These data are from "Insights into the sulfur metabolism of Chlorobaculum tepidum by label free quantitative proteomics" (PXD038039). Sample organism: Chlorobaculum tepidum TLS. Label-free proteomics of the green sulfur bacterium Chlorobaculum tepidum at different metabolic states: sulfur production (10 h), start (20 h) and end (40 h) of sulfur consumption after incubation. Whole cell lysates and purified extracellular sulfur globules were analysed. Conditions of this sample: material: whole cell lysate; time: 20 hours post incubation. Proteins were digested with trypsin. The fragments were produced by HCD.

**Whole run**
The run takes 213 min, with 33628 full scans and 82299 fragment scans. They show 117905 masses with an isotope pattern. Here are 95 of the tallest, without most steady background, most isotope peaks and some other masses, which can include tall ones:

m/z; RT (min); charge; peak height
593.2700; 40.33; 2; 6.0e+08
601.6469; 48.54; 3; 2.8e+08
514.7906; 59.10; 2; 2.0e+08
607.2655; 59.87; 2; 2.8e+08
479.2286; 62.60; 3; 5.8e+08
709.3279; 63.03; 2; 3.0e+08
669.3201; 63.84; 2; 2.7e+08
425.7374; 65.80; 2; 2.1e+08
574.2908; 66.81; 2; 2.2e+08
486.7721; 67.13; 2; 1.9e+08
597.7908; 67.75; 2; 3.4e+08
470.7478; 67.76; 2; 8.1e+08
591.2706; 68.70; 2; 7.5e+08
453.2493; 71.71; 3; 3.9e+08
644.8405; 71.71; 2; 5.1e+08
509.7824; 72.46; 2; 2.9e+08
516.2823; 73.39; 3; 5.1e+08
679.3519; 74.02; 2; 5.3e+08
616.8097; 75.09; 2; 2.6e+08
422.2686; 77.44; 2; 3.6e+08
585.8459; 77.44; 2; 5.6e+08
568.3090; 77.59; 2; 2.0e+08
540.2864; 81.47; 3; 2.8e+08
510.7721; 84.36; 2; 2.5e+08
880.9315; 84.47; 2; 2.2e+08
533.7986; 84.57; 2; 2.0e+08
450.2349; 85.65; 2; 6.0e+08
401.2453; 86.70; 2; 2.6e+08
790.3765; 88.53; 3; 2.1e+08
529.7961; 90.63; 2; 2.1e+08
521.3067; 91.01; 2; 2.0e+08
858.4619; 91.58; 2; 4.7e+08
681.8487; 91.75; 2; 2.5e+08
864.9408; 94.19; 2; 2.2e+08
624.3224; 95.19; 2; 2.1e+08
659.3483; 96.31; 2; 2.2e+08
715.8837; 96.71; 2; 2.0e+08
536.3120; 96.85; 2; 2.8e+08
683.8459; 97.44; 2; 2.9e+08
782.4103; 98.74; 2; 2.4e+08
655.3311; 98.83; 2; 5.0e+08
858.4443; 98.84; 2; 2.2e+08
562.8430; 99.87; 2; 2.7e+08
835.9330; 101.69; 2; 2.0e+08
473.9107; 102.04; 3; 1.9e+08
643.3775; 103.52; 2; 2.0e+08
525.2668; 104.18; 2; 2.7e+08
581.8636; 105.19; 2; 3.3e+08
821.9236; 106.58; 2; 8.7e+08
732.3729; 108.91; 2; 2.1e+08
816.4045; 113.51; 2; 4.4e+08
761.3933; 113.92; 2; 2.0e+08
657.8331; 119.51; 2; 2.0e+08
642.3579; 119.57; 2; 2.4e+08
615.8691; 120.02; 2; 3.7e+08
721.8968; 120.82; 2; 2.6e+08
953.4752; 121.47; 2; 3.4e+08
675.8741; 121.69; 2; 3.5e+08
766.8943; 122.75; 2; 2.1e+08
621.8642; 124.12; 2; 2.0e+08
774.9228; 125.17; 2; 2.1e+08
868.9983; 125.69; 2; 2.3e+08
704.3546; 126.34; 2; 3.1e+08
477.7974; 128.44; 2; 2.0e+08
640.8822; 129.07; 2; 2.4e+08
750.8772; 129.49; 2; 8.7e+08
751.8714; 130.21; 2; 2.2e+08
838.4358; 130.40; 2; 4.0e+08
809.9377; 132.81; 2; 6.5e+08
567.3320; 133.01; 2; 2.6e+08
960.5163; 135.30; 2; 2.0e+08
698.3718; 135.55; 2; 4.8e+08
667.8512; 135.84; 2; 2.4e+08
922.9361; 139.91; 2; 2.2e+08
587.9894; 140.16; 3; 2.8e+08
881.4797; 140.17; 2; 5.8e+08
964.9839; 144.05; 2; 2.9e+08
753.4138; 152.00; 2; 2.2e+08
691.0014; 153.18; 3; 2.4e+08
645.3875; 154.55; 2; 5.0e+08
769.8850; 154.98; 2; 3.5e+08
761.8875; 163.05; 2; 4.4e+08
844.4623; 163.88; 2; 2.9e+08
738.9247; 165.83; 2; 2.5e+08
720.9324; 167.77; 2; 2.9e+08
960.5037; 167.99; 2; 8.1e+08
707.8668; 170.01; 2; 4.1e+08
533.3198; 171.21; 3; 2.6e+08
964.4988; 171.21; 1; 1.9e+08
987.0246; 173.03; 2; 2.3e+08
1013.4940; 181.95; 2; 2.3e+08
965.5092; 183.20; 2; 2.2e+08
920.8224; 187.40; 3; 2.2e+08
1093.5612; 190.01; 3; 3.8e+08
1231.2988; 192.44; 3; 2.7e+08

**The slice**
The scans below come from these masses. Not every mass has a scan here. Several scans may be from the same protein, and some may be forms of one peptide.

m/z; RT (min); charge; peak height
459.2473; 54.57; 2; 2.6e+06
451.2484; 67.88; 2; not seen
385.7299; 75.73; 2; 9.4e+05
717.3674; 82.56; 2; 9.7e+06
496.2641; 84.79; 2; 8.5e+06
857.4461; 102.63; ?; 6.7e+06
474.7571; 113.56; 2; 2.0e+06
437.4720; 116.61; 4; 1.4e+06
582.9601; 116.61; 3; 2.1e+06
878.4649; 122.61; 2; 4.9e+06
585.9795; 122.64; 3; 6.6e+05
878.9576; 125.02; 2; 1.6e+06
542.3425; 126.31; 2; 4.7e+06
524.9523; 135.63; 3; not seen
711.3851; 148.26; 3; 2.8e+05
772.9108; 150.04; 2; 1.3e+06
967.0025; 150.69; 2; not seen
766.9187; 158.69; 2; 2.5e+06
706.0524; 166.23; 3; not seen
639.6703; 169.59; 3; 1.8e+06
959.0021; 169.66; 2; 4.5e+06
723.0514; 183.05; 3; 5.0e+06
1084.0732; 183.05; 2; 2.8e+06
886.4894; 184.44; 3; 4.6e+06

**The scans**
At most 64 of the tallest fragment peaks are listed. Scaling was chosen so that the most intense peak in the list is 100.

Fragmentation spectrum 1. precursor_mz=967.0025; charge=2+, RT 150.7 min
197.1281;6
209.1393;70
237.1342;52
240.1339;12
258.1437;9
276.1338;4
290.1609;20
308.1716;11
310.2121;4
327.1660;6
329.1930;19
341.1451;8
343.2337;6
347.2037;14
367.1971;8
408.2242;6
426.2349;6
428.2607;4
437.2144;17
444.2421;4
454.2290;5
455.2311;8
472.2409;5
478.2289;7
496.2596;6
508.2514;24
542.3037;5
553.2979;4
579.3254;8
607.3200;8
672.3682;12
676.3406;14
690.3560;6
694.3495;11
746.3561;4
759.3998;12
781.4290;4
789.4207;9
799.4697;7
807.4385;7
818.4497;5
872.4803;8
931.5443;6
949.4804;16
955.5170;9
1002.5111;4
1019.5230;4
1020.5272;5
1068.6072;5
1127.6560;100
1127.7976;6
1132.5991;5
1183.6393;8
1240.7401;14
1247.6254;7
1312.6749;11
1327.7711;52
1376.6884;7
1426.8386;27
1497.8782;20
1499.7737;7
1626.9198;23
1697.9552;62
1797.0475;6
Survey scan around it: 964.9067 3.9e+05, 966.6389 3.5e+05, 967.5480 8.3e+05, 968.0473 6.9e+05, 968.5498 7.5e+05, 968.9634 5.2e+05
Candidate peptides:
1) LSGLSVEDIM[Oxidation]LSPIDTAR (highly likely, 90%)
Source protein: Bifunctional NAD(P)H-hydrate repair enzyme (nnrE, Q8KD16)
Assignments:
m/z 240.1339: b3-H2O
m/z 258.1437: b3
m/z 329.1930: y3-H2O
m/z 347.2037: y3
m/z 672.3682: y6
m/z 759.3998: y7
m/z 872.4803: y8
m/z 955.5170: y9-CH4SO
m/z 1002.5111: y9-NH3
m/z 1019.5230: y9
m/z 1020.5272: y9 isotope
m/z 1068.6072: y10-CH4SO
m/z 1132.5991: y10
m/z 1183.6393: y11-CH4SO
m/z 1247.6254: y11
m/z 1312.6749: y12-CH4SO
m/z 1376.6884: y12

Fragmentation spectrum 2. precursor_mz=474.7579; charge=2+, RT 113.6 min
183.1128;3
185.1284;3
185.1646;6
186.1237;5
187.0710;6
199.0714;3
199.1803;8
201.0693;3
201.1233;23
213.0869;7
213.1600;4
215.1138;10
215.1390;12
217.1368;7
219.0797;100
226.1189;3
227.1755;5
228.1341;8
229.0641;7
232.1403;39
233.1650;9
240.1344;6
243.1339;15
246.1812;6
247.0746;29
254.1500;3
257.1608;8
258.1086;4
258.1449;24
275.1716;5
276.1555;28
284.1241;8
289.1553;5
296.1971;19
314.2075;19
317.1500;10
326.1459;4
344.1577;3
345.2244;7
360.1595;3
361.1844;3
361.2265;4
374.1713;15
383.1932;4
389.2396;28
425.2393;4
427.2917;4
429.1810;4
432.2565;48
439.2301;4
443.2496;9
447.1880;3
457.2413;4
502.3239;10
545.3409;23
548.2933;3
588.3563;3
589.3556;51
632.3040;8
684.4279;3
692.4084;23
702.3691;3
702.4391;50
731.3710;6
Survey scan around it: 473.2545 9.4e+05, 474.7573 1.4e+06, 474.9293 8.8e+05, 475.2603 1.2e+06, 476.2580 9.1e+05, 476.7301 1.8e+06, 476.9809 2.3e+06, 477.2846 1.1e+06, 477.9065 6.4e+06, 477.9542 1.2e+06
Candidate peptides:
1) DMISIIEK (almost certain, 99%)
Source protein: Bifunctional NAD(P)H-hydrate repair enzyme (nnrE, Q8KD16)
Assignments:
m/z 183.1128: internal IS-H2O
m/z 199.1803: internal II-CO
m/z 201.1233: internal IS
m/z 215.1390: internal IE-CO
m/z 219.0797: a2
m/z 227.1755: internal II
m/z 229.0641: b2-H2O
m/z 243.1339: internal IE
m/z 247.0746: b2
m/z 258.1449: y2-H2O
m/z 276.1555: y2
m/z 296.1971: internal ISI-H2O
m/z 314.2075: internal ISI
m/z 360.1595: b3
m/z 389.2396: y3
m/z 427.2917: internal ISII
m/z 429.1810: b4-H2O
m/z 443.2496: internal SIIE
m/z 447.1880: b4
m/z 502.3239: y4
m/z 589.3556: y5
m/z 684.4279: y6-H2O
m/z 702.4391: y6

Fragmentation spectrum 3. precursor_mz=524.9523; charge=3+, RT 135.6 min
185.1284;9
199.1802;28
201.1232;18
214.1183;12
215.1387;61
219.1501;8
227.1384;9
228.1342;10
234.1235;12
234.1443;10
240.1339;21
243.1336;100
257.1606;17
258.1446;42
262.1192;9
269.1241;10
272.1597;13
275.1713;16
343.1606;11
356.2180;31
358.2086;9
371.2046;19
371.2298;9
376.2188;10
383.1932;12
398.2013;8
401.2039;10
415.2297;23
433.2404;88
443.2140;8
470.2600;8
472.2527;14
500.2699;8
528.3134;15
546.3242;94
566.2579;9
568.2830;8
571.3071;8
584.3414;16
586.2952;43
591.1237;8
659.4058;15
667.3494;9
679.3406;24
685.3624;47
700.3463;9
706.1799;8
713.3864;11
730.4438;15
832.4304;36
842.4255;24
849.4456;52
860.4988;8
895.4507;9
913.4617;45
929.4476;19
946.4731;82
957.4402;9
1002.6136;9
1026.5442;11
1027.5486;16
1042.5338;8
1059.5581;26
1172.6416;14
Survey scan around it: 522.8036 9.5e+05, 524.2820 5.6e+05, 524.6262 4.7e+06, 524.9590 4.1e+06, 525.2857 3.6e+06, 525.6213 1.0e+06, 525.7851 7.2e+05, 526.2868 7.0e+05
Candidate peptides:
1) SAIELINFVNTHSK (almost certain, 99%)
Source protein: Bifunctional NAD(P)H-hydrate repair enzyme (nnrE, Q8KD16)
Assignments:
m/z 234.1443: y2
m/z 272.1597: b3
m/z 356.2180: internal IEL
m/z 371.2046: y3
m/z 383.1932: b4-H2O
m/z 401.2039: b4
m/z 470.2600: internal ELIN
m/z 472.2527: y4
m/z 568.2830: y5-H2O
m/z 586.2952: y5
m/z 667.3494: y6-H2O
m/z 685.3624: y6
m/z 832.4304: y7
m/z 929.4476: y8-NH3
m/z 946.4731: y8
m/z 1042.5338: y9-NH3
m/z 1059.5581: y9
m/z 1172.6416: y10
Apparently also in the isolation window: GGVEKIEEALLGTQK/3 at m/z 524.63, with b3 214.1183, y2 275.1713, b4 343.1606, y3 376.2188, y4 433.2404, y5 546.3242, b6 584.3414, y6 659.4058, b7 713.3864, y7 730.4438, b8 842.4255, b9 913.4617, b10 1026.5442

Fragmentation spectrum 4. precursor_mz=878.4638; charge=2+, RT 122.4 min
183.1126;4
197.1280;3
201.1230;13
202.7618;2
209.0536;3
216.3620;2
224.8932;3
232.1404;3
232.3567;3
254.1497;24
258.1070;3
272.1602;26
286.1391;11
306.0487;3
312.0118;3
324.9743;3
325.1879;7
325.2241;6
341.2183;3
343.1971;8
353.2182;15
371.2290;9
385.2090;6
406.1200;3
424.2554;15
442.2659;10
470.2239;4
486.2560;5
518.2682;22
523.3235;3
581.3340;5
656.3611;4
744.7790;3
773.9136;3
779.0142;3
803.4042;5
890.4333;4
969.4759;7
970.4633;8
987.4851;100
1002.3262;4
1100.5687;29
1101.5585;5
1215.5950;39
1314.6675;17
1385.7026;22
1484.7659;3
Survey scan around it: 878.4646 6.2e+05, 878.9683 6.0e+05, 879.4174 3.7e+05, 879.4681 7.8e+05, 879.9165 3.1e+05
Candidate peptides:
1) AVTVAVDIPSGLDATNGR (almost certain, 99%)
Source protein: Bifunctional NAD(P)H-hydrate repair enzyme (nnrE, Q8KD16)
Assignments:
m/z 183.1126: internal VT-H2O
m/z 201.1230: internal VT
m/z 232.1404: y2
m/z 254.1497: b3-H2O
m/z 272.1602: b3
m/z 286.1391: internal AVD
m/z 353.2182: b4-H2O
m/z 371.2290: b4
m/z 385.2090: internal VAVD
m/z 424.2554: b5-H2O
m/z 442.2659: b5
m/z 470.2239: internal PSGLD
m/z 518.2682: y5
m/z 523.3235: b6-H2O
m/z 656.3611: b7
m/z 803.4042: y8
m/z 890.4333: y9
m/z 969.4759: y10-H2O
m/z 970.4633: y10-NH3
m/z 987.4851: y10
m/z 1100.5687: y11
m/z 1215.5950: y12
m/z 1314.6675: y13
m/z 1385.7026: y14
m/z 1484.7659: y15

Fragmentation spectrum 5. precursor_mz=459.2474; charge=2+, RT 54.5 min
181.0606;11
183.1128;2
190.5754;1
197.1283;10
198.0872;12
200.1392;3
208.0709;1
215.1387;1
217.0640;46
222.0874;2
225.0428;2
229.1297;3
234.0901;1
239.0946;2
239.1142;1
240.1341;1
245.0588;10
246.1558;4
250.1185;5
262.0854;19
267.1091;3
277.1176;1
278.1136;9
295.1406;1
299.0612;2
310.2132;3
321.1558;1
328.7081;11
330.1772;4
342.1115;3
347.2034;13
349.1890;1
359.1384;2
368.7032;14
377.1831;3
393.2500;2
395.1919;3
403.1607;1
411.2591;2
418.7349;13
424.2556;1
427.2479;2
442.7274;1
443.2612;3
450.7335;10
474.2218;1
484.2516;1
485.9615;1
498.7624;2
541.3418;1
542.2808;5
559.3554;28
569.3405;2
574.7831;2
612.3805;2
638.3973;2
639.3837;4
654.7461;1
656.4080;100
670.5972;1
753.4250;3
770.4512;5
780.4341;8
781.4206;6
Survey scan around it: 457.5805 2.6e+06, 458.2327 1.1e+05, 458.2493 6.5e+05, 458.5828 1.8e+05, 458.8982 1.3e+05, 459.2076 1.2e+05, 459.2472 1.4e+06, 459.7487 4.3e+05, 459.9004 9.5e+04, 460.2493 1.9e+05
Candidate peptides:
1) M[Oxidation]NPVLTAR (almost certain, 99%)
Source protein: Bifunctional NAD(P)H-hydrate repair enzyme (nnrE, Q8KD16)
Assignments:
m/z 197.1283: internal PV
m/z 198.0872: b2-CH4SO
m/z 215.1387: internal LT
m/z 229.1297: y2-NH3
m/z 234.0901: a2
m/z 245.0588: b2-NH3
m/z 246.1558: y2
m/z 262.0854: b2
m/z 295.1406: b3-CH4SO
m/z 310.2132: internal PVL
m/z 328.7081: y6++
m/z 330.1772: y3-NH3
m/z 342.1115: b3-NH3
m/z 347.2034: y3
m/z 359.1384: b3
m/z 411.2591: internal PVLT
m/z 424.2556: internal NPVL
m/z 427.2479: precursor-CH4SO++
m/z 443.2612: y4-NH3
m/z 450.7335: precursor-NH3++
m/z 541.3418: y5-H2O
m/z 559.3554: y5
m/z 638.3973: y6-H2O
m/z 639.3837: y6-NH3
m/z 656.4080: y6
m/z 753.4250: y7-NH3
m/z 770.4512: y7

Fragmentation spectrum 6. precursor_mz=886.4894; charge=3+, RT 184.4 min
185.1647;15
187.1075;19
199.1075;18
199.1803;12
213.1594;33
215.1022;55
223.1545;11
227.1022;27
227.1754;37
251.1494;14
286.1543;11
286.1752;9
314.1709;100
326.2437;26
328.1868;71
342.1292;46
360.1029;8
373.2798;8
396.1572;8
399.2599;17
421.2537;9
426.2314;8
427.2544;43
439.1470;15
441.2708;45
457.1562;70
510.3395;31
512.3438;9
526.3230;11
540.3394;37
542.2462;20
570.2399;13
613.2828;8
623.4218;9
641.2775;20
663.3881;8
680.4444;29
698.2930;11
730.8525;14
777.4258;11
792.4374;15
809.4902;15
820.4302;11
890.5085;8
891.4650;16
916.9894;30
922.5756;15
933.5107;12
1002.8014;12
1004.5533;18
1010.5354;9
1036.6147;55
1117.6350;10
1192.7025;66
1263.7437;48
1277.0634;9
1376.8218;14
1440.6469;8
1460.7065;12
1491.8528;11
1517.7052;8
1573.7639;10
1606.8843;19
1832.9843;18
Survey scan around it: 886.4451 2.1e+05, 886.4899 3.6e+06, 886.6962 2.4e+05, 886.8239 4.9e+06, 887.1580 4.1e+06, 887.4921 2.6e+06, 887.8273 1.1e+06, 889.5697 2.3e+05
Candidate peptides:
1) VDVLLVWPEDDLAGVNLEGLHILK (almost certain, 99%)
Source protein: Bifunctional NAD(P)H-hydrate repair enzyme (nnrE, Q8KD16)
Assignments:
m/z 185.1647: internal VL-CO
m/z 187.1075: a2
m/z 199.1075: internal PE-CO
m/z 199.1803: internal LL-CO
m/z 213.1594: internal VL
m/z 215.1022: b2
m/z 223.1545: internal LH-CO
m/z 227.1022: internal PE
m/z 227.1754: internal LL
m/z 251.1494: internal LH
m/z 286.1543: internal VW
m/z 286.1752: a3
m/z 314.1709: b3
m/z 326.2437: internal VLL
m/z 328.1868: internal DVL
m/z 342.1292: internal PED
m/z 360.1029: internal EDD
m/z 373.2798: y3
m/z 399.2599: a4
m/z 421.2537: internal GLHI
m/z 427.2544: b4
m/z 441.2708: internal DVLL
m/z 457.1562: internal PEDD
m/z 510.3395: y4
m/z 512.3438: a5
m/z 540.3394: b5
m/z 570.2399: internal PEDDL
m/z 623.4218: y5
m/z 641.2775: internal PEDDLA
m/z 680.4444: y6
m/z 809.4902: y7
m/z 916.9894: y17++
m/z 922.5756: y8
m/z 1036.6147: y9
m/z 1192.7025: y11
m/z 1263.7437: y12
m/z 1376.8218: y13
m/z 1491.8528: y14
m/z 1606.8843: y15
m/z 1832.9843: y17

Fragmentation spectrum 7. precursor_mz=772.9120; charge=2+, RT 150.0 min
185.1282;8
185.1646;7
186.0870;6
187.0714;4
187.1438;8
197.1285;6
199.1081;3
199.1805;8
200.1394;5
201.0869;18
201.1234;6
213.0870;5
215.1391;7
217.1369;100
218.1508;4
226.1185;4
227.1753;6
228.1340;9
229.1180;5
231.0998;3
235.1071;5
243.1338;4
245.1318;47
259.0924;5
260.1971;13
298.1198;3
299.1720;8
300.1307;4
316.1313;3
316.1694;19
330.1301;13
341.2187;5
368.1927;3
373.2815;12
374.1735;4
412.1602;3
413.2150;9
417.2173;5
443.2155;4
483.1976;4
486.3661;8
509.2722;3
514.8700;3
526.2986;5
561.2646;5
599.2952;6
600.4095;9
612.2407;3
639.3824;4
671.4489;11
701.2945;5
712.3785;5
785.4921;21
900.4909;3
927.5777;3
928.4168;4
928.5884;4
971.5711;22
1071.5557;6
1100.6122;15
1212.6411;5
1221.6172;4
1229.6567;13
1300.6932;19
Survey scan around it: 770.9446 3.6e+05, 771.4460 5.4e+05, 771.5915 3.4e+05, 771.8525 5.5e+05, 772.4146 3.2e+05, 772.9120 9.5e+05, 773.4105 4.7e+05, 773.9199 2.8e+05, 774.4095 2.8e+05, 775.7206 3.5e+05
Candidate peptides:
1) MLAEEWNANLLLK (almost certain, 99%)
Source protein: Bifunctional NAD(P)H-hydrate repair enzyme (nnrE, Q8KD16)
Assignments:
m/z 185.1282: internal LA
m/z 186.0870: internal NA
m/z 199.1805: internal LL-CO
m/z 200.1394: internal NL-CO
m/z 201.0869: internal AE
m/z 217.1369: a2
m/z 227.1753: internal LL
m/z 228.1340: internal NL
m/z 231.0998: internal EE-CO
m/z 245.1318: b2
m/z 259.0924: internal EE
m/z 260.1971: y2
m/z 298.1198: internal EW-H2O
m/z 299.1720: internal ANL
m/z 300.1307: internal NAN
m/z 316.1313: internal EW
m/z 316.1694: b3
m/z 330.1301: internal AEE
m/z 341.2187: internal NLL
m/z 373.2815: y3
m/z 413.2150: internal NANL
m/z 443.2155: internal LAEE
m/z 486.3661: y4
m/z 600.4095: y5
m/z 671.4489: y6
m/z 785.4921: y7
m/z 971.5711: y8
m/z 1100.6122: y9
m/z 1229.6567: y10
m/z 1300.6932: y11

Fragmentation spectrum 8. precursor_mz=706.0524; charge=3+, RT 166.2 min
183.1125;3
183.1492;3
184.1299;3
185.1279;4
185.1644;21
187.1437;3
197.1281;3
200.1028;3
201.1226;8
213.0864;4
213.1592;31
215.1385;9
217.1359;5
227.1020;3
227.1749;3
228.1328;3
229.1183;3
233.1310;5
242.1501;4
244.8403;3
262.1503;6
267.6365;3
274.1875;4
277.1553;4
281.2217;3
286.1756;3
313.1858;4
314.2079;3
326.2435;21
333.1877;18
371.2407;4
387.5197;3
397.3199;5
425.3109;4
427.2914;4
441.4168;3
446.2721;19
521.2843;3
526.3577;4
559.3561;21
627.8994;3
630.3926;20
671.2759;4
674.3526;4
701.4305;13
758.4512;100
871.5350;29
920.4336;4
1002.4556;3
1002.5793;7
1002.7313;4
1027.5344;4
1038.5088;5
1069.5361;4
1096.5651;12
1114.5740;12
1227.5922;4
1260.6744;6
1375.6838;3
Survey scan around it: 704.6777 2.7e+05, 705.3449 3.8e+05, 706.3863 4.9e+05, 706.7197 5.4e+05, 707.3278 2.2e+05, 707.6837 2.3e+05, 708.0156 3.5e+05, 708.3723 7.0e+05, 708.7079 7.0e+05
Candidate peptides:
1) VLLVTGSADGGGSMLGAALLASR (almost certain, 99%)
Source protein: Bifunctional NAD(P)H-hydrate repair enzyme (nnrE, Q8KD16)
Assignments:
m/z 183.1125: internal VT-H2O
m/z 185.1279: internal AL
m/z 185.1644: a2
m/z 200.1028: internal GAA
m/z 201.1226: internal VT
m/z 213.1592: b2
m/z 227.1749: internal LL
m/z 242.1501: internal LGA
m/z 262.1503: y2
m/z 313.1858: internal LGAA
m/z 314.2079: internal LVT
m/z 326.2435: b3
m/z 333.1877: y3
m/z 397.3199: a4
m/z 425.3109: b4
m/z 427.2914: internal LLVT
m/z 446.2721: y4
m/z 526.3577: b5
m/z 559.3561: y5
m/z 630.3926: y6
m/z 701.4305: y7
m/z 758.4512: y8
m/z 871.5350: y9
m/z 1002.5793: y10
m/z 1027.5344: b12
m/z 1096.5651: b13-H2O
m/z 1114.5740: b13
m/z 1227.5922: b14-H2O
m/z 1260.6744: y14

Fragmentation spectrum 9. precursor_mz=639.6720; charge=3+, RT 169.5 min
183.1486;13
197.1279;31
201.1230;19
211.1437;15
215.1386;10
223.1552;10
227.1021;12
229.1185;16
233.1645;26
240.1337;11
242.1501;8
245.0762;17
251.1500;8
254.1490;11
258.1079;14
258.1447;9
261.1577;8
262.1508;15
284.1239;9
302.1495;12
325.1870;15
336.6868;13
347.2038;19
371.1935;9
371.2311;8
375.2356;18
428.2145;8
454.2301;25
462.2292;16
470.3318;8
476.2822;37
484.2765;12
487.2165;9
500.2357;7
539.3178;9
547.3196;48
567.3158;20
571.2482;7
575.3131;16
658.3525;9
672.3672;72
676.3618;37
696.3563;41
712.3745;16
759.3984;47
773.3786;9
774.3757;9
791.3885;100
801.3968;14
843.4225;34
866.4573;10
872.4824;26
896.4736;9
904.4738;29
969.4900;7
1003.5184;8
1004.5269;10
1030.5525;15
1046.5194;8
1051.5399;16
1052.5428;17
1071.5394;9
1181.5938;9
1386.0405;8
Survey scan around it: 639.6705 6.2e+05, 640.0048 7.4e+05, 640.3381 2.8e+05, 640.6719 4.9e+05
Relative to scan 1, this peptide measures about 16.00 Da lighter. The peaks in common include that scan's b3, y3, y6, y7 and y8. Shifted by that mass: scan 1's y9 to 1003.5184.
Candidate peptides:
1) LSGLSVEDIMLSPIDTAR (almost certain, 99%)
Source protein: Bifunctional NAD(P)H-hydrate repair enzyme (nnrE, Q8KD16)
Assignments:
m/z 201.1230: b2
m/z 240.1337: b3-H2O
m/z 258.1447: b3
m/z 336.6868: y6++
m/z 347.2038: y3
m/z 371.1935: y7-H2O++
m/z 371.2311: b4
m/z 462.2292: y4
m/z 539.3178: b6-H2O
m/z 575.3131: y5
m/z 672.3672: y6
m/z 759.3984: y7
m/z 801.3968: b8
m/z 872.4824: y8
m/z 896.4736: b9-H2O
m/z 1003.5184: y9

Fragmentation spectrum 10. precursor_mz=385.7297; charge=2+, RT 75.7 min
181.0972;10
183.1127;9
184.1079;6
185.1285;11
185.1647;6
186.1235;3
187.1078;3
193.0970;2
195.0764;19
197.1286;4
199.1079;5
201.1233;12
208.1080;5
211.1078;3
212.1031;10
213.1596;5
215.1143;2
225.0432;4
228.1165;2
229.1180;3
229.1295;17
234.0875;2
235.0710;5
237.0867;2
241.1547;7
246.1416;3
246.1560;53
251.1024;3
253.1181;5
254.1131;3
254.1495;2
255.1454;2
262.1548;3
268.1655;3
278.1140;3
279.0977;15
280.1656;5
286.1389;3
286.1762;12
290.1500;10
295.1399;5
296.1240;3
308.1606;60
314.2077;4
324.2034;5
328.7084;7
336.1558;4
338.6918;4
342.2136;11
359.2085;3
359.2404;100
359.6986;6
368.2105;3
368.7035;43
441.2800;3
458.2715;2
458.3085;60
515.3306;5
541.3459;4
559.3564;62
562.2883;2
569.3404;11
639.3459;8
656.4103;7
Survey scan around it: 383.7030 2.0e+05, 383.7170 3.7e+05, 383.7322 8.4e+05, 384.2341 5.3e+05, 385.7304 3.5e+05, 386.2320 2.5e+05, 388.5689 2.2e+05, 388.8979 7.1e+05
Candidate peptides: none found

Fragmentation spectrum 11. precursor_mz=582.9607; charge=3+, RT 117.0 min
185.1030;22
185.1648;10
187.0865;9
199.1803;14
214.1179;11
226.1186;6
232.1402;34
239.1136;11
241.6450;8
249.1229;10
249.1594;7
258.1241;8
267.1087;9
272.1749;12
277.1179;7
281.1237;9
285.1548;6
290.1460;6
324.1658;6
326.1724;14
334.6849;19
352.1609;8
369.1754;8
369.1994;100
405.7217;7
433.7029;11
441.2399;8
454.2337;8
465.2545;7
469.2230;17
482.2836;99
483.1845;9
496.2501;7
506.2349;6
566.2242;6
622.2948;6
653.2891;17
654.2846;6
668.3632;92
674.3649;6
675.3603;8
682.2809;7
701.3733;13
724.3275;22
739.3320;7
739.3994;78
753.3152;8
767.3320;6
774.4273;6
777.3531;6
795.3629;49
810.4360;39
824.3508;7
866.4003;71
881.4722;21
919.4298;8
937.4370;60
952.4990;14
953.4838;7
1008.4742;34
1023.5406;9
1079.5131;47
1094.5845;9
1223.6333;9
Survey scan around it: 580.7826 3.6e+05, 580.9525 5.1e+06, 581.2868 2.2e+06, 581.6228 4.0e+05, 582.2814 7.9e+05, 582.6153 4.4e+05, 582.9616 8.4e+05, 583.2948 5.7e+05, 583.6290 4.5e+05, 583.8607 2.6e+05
Candidate peptides:
1) GLDTHEAAAAAAWLHGR (almost certain, 99%)
Source protein: Bifunctional NAD(P)H-hydrate repair enzyme (nnrE, Q8KD16)
Assignments:
m/z 185.1030: y3++
m/z 214.1179: internal AAA
m/z 232.1402: y2
m/z 239.1136: internal TH
m/z 241.6450: y4++
m/z 258.1241: internal AW
m/z 267.1087: internal HE
m/z 285.1548: internal AAAA
m/z 326.1724: y5-NH3++
m/z 334.6849: y5++
m/z 369.1754: b4-H2O
m/z 369.1994: y3
m/z 405.7217: y7++
m/z 433.7029: b9++
m/z 441.2399: y8++
m/z 465.2545: y4-NH3
m/z 469.2230: b10++
m/z 482.2836: y4
m/z 483.1845: internal DTHE
m/z 506.2349: b5-H2O
m/z 653.2891: b6
m/z 668.3632: y5
m/z 724.3275: b7
m/z 739.3994: y6
m/z 777.3531: b8-H2O
m/z 795.3629: b8
m/z 810.4360: y7
m/z 866.4003: b9
m/z 881.4722: y8
m/z 919.4298: b10-H2O
m/z 937.4370: b10
m/z 1008.4742: b11
m/z 1023.5406: y10
m/z 1079.5131: b12
m/z 1094.5845: y11
m/z 1223.6333: y12

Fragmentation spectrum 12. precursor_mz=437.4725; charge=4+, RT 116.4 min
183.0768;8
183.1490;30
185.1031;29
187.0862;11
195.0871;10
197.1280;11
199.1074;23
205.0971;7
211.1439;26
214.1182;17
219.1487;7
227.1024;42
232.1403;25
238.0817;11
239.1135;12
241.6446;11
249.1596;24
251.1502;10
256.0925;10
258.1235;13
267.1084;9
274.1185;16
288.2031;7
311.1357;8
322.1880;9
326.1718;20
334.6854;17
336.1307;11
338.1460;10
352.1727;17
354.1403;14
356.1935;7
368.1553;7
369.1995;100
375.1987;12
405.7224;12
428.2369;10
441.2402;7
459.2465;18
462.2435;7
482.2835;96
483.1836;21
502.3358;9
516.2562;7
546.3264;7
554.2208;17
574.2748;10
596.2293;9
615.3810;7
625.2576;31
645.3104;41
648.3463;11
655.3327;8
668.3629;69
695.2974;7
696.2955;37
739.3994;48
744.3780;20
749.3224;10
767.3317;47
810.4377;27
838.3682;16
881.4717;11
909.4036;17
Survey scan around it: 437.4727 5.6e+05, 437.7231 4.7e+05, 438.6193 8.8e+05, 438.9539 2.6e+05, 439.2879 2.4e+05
Same neutral mass as scan 11, in a different charge state. The peaks in common include that scan's y4++, y5, y5++, y6, y7, y7++, y8 and y8++.
Candidate peptides:
1) GLDTHEAAAAAAWLHGR (highly likely, 90%)
Source protein: Bifunctional NAD(P)H-hydrate repair enzyme (nnrE, Q8KD16)
Assignments:
m/z 185.1031: y3++
m/z 214.1182: internal AAA
m/z 232.1403: y2
m/z 241.6446: y4++
m/z 326.1718: y5-NH3++
m/z 334.6854: y5++
m/z 336.1307: internal DTH-H2O
m/z 338.1460: internal HEA
m/z 352.1727: y3-NH3
m/z 354.1403: internal DTH
m/z 368.1553: internal THE
m/z 369.1995: y3
m/z 405.7224: y7++
m/z 441.2402: y8++
m/z 482.2835: y4
m/z 483.1836: internal DTHE
m/z 668.3629: y5
m/z 739.3994: y6
m/z 810.4377: y7
m/z 881.4717: y8
Apparently also in the isolation window: YIGSFVADFHR/3 at m/z 437.89, with y3 459.2465, y4 574.2748, y5 645.3104, y6 744.3780

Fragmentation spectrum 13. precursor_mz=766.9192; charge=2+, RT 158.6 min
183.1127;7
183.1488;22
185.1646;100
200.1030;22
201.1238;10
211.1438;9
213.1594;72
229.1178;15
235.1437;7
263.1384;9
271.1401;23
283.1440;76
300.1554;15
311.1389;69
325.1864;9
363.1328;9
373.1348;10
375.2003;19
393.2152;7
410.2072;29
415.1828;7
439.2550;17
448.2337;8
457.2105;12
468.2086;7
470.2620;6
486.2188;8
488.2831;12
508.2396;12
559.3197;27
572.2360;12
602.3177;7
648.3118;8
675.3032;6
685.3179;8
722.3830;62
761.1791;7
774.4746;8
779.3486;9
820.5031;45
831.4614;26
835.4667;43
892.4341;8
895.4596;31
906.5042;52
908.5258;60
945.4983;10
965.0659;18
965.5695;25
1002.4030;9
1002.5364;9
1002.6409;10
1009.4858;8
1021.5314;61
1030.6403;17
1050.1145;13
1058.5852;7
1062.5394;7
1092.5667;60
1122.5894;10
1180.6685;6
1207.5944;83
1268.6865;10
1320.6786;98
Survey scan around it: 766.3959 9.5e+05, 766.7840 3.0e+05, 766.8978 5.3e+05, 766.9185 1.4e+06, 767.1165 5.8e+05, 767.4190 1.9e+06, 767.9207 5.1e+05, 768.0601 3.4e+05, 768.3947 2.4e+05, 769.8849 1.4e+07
Candidate peptides:
1) LVLDADALYAIAER (almost certain, 99%)
Source protein: Bifunctional NAD(P)H-hydrate repair enzyme (nnrE, Q8KD16)
Assignments:
m/z 185.1646: a2
m/z 201.1238: internal LD-CO
m/z 213.1594: b2
m/z 229.1178: internal LD
m/z 300.1554: internal LDA
m/z 373.1348: internal DADA
m/z 375.2003: y3
m/z 415.1828: internal LDAD
m/z 488.2831: y4
m/z 559.3197: y5
m/z 722.3830: y6
m/z 835.4667: y7
m/z 906.5042: y8
m/z 1021.5314: y9
m/z 1092.5667: y10
m/z 1207.5944: y11
m/z 1320.6786: y12
Apparently also in the isolation window: FYVLNPIIDYM[Oxidation]K/2 at m/z 766.40, with b2 311.1389, b3 410.2072, y3 457.2105, y4 572.2360, y5 685.3179, y7 895.4596, y9 1122.5894

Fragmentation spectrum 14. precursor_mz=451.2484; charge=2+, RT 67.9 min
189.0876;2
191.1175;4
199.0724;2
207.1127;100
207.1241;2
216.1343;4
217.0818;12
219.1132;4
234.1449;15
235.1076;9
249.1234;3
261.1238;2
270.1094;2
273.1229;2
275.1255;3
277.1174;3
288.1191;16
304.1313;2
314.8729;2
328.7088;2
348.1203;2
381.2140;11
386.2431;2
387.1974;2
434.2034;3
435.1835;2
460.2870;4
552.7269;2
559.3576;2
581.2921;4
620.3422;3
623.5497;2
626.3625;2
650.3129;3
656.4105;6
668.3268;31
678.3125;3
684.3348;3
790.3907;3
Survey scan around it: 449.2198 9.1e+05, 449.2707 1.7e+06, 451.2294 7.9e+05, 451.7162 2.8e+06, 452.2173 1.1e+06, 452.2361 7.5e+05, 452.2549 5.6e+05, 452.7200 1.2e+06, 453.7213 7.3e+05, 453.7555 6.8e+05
Relative to scan 5, the neutral mass is about 16.00 Da lighter. The peaks in common include scan 5's y5, y6 and y6++.
Candidate peptides:
1) MNPVLTAR (highly likely, 90%)
Source protein: Bifunctional NAD(P)H-hydrate repair enzyme (nnrE, Q8KD16)
Assignments:
m/z 328.7088: y6++
m/z 460.2870: y4
m/z 559.3576: y5
m/z 656.4105: y6

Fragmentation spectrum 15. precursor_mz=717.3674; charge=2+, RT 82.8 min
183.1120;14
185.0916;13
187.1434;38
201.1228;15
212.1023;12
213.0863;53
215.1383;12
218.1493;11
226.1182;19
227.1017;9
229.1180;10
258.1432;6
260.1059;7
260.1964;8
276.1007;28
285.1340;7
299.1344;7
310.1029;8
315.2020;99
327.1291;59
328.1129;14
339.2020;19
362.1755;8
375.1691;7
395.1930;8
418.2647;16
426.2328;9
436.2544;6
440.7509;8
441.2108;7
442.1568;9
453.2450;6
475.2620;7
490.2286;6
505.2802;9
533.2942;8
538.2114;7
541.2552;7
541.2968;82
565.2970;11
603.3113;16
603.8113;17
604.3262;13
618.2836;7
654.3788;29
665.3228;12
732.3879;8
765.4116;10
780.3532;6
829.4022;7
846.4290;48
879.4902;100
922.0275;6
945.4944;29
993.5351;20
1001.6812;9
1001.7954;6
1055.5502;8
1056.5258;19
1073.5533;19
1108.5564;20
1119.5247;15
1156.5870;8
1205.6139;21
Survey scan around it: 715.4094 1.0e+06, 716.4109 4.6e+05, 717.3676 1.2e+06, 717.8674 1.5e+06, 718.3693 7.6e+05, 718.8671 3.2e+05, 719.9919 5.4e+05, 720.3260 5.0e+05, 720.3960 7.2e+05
Candidate peptides:
1) IDPDNPQLPEPAK (almost certain, 99%)
Source protein: Bifunctional NAD(P)H-hydrate repair enzyme (nnrE, Q8KD16)
Assignments:
m/z 185.0916: internal DP-CO
m/z 201.1228: a2
m/z 212.1023: internal NP
m/z 213.0863: internal DP
m/z 218.1493: y2
m/z 226.1182: internal PQ
m/z 227.1017: internal PE
m/z 229.1180: b2
m/z 315.2020: y3
m/z 327.1291: internal PDN
m/z 328.1129: internal DPD
m/z 339.2020: internal PQL
m/z 395.1930: internal PEPA
m/z 426.2328: y4-H2O
m/z 436.2544: internal PQLP
m/z 442.1568: internal DPDN
m/z 453.2450: internal NPQL
m/z 538.2114: b5-NH3
m/z 541.2968: y5
m/z 565.2970: internal PQLPE
m/z 603.3113: y11++
m/z 603.8113: y11++ isotope
m/z 654.3788: y6
m/z 665.3228: internal PDNPQL
m/z 765.4116: y7-NH3
m/z 780.3532: b7
m/z 879.4902: y8
m/z 993.5351: y9
m/z 1108.5564: y10
m/z 1119.5247: b10
m/z 1205.6139: y11
Apparently also in the isolation window: TLM[Oxidation]QVNQADSALK/2 at m/z 717.87, with b2 215.1383, y2 260.1964, b3 362.1755, y4 418.2647, b4 490.2286, y5 533.2942, y6 604.3262, y7 732.3879, y8 846.4290, y9 945.4944, y10 1073.5533

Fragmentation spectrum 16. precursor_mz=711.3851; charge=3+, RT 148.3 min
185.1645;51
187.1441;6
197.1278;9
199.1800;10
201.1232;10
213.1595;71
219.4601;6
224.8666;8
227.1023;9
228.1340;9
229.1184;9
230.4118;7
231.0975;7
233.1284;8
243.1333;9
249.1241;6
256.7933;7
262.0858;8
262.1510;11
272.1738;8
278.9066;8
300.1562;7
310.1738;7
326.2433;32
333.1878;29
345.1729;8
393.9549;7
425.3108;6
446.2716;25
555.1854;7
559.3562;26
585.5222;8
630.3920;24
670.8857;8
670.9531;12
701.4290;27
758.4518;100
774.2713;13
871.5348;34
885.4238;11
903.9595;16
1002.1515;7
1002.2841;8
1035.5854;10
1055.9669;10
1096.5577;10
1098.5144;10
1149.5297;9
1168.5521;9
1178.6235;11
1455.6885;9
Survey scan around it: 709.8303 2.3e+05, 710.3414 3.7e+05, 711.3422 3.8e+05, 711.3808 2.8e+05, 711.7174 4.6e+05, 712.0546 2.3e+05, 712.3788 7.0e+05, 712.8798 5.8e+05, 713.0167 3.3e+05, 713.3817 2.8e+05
Relative to scan 8, the neutral mass is about 16.00 Da heavier. Recurring here: scan 8's y2, y3, y4, y5, y6, y7, y8 and y9.
Candidate peptides:
1) VLLVTGSADGGGSM[Oxidation]LGAALLASR (almost certain, 99%)
Source protein: Bifunctional NAD(P)H-hydrate repair enzyme (nnrE, Q8KD16)
Assignments:
m/z 185.1645: a2
m/z 201.1232: internal VT
m/z 213.1595: b2
m/z 262.1510: y2
m/z 326.2433: b3
m/z 333.1878: y3
m/z 425.3108: b4
m/z 446.2716: y4
m/z 559.3562: y5
m/z 630.3920: y6
m/z 701.4290: y7
m/z 758.4518: y8
m/z 871.5348: y9
m/z 903.9595: y20++
m/z 1096.5577: b13-H2O

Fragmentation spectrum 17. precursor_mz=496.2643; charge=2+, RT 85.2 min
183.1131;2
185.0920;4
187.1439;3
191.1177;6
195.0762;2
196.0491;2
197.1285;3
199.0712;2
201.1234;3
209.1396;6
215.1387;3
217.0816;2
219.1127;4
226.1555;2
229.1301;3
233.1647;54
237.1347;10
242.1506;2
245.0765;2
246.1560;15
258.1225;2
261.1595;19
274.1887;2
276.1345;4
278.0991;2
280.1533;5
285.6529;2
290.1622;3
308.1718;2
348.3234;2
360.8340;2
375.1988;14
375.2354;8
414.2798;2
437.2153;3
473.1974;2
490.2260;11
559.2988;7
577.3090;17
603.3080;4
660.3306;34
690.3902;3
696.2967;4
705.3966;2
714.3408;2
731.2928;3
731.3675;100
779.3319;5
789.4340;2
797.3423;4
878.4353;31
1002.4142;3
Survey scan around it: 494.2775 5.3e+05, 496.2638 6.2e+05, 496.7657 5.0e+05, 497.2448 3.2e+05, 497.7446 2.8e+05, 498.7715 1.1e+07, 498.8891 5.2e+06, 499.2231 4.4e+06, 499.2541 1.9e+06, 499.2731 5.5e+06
Candidate peptides:
1) IFAGIDEAR (almost certain, 99%)
Source protein: Bifunctional NAD(P)H-hydrate repair enzyme (nnrE, Q8KD16)
Assignments:
m/z 191.1177: internal FA-CO
m/z 217.0816: internal DE-CO
m/z 219.1127: internal FA
m/z 229.1301: y2-NH3
m/z 233.1647: a2
m/z 242.1506: internal AGI
m/z 245.0765: internal DE
m/z 246.1560: y2
m/z 261.1595: b2
m/z 276.1345: internal FAG
m/z 375.1988: y3
m/z 473.1974: y4-NH3
m/z 490.2260: y4
m/z 603.3080: y5
m/z 660.3306: y6
m/z 714.3408: y7-NH3
m/z 731.3675: y7
m/z 878.4353: y8

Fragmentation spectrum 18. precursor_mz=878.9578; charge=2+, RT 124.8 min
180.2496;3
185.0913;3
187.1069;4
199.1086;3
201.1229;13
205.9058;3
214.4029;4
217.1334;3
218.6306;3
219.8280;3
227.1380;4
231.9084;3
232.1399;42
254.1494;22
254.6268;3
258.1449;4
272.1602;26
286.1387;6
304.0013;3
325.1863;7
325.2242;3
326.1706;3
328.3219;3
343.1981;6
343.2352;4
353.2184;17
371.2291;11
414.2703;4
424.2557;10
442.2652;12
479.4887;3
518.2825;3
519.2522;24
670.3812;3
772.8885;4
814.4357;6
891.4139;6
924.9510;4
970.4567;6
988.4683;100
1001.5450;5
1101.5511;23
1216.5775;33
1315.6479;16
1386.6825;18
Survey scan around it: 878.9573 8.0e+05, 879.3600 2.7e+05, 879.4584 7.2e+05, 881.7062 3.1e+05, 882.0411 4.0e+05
Relative to scan 4, this peptide measures about 0.99 Da heavier. Shared peaks include scan 4's b3, b4, b5 and y2. Shifted by that mass: that scan's y5 to 519.2522, y9 to 891.4139, y10 to 988.4683, y11 to 1101.5511, y12 to 1216.5775.
Candidate peptides:
1) AVTVAVDIPSGLDATN[Deamidated]GR (almost certain, 99%)
Source protein: Bifunctional NAD(P)H-hydrate repair enzyme (nnrE, Q8KD16)
Assignments:
m/z 185.0913: internal PS
m/z 201.1229: internal VT
m/z 232.1399: y2
m/z 254.1494: b3-H2O
m/z 258.1449: internal SGL
m/z 272.1602: b3
m/z 286.1387: internal AVD
m/z 326.1706: internal DIP
m/z 343.2352: a4
m/z 353.2184: b4-H2O
m/z 371.2291: b4
m/z 414.2703: a5
m/z 424.2557: b5-H2O
m/z 442.2652: b5
m/z 519.2522: y5
m/z 891.4139: y9
m/z 970.4567: y10-H2O
m/z 988.4683: y10
m/z 1101.5511: y11
m/z 1216.5775: y12
m/z 1315.6479: y13
m/z 1386.6825: y14

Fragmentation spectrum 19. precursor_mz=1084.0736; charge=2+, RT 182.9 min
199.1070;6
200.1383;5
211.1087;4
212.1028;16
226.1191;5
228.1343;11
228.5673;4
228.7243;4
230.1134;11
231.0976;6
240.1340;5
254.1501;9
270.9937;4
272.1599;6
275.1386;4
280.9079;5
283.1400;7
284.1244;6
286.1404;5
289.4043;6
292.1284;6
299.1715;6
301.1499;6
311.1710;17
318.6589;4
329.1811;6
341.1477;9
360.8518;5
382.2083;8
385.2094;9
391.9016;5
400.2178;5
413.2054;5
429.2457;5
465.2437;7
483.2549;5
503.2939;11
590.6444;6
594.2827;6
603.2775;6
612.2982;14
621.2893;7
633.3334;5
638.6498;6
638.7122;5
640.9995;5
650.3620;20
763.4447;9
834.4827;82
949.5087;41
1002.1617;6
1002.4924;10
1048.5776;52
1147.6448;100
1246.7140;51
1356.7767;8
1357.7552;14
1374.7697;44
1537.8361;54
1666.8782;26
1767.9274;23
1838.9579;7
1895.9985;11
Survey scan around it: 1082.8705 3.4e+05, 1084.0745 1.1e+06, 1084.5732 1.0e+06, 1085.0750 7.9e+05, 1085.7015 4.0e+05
Candidate peptides:
1) TAVGATEYQVVVDAIFGTGIR (almost certain, 99%)
Source protein: Bifunctional NAD(P)H-hydrate repair enzyme (nnrE, Q8KD16)
Assignments:
m/z 200.1383: internal QV-CO
m/z 212.1028: internal GAT-H2O
m/z 228.1343: internal QV
m/z 230.1134: internal GAT
m/z 231.0976: internal TE
m/z 254.1501: b3-H2O
m/z 272.1599: b3
m/z 286.1404: internal VDA
m/z 292.1284: internal YQ
m/z 299.1715: internal AVGA
m/z 311.1710: b4-H2O
m/z 329.1811: b4
m/z 382.2083: b5-H2O
m/z 385.2094: internal VVDA
m/z 400.2178: b5
m/z 429.2457: y4-NH3
m/z 483.2549: b6-H2O
m/z 503.2939: y5
m/z 612.2982: b7-H2O
m/z 633.3334: y6-NH3
m/z 650.3620: y6
m/z 763.4447: y7
m/z 834.4827: y8
m/z 949.5087: y9
m/z 1002.4924: b10-H2O
m/z 1048.5776: y10
m/z 1147.6448: y11
m/z 1246.7140: y12
m/z 1357.7552: y13-NH3
m/z 1374.7697: y13
m/z 1537.8361: y14
m/z 1666.8782: y15
m/z 1767.9274: y16
m/z 1838.9579: y17
m/z 1895.9985: y18

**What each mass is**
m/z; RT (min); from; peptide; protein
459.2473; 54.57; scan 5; M[Oxidation]NPVLTAR; nnrE
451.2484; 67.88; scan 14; MNPVLTAR; nnrE
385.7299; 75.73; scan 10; no label; -
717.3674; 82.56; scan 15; IDPDNPQLPEPAK; nnrE
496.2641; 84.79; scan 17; IFAGIDEAR; nnrE
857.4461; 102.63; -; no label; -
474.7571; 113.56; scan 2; DMISIIEK; nnrE
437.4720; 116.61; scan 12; GLDTHEAAAAAAWLHGR; nnrE
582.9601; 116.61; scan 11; GLDTHEAAAAAAWLHGR; nnrE
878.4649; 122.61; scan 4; AVTVAVDIPSGLDATNGR; nnrE
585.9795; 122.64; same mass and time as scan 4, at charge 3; AVTVAVDIPSGLDATNGR; nnrE
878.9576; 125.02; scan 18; AVTVAVDIPSGLDATN[Deamidated]GR; nnrE
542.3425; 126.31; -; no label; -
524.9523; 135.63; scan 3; SAIELINFVNTHSK; nnrE
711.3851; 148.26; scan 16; VLLVTGSADGGGSM[Oxidation]LGAALLASR; nnrE
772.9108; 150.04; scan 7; MLAEEWNANLLLK; nnrE
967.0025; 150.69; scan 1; LSGLSVEDIM[Oxidation]LSPIDTAR; nnrE
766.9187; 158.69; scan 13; LVLDADALYAIAER; nnrE
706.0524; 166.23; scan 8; VLLVTGSADGGGSMLGAALLASR; nnrE
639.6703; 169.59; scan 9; LSGLSVEDIMLSPIDTAR; nnrE
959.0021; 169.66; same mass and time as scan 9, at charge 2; LSGLSVEDIMLSPIDTAR; nnrE
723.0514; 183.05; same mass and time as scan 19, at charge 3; TAVGATEYQVVVDAIFGTGIR; nnrE
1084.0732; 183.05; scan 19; TAVGATEYQVVVDAIFGTGIR; nnrE
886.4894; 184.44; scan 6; VDVLLVWPEDDLAGVNLEGLHILK; nnrE

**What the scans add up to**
- Scans 1, 2, 3, 4, 5, 6, 7, 8, 9, 11, 12, 13, 14, 15, 16, 17, 18 and 19: 13 peptides of Bifunctional NAD(P)H-hydrate repair enzyme (nnrE, Q8KD16). These scans cover residues 1-8, 82-105, 116-190, 267-289, 324-331, 368-381, 405-435 and 478-494 of its 527 residues.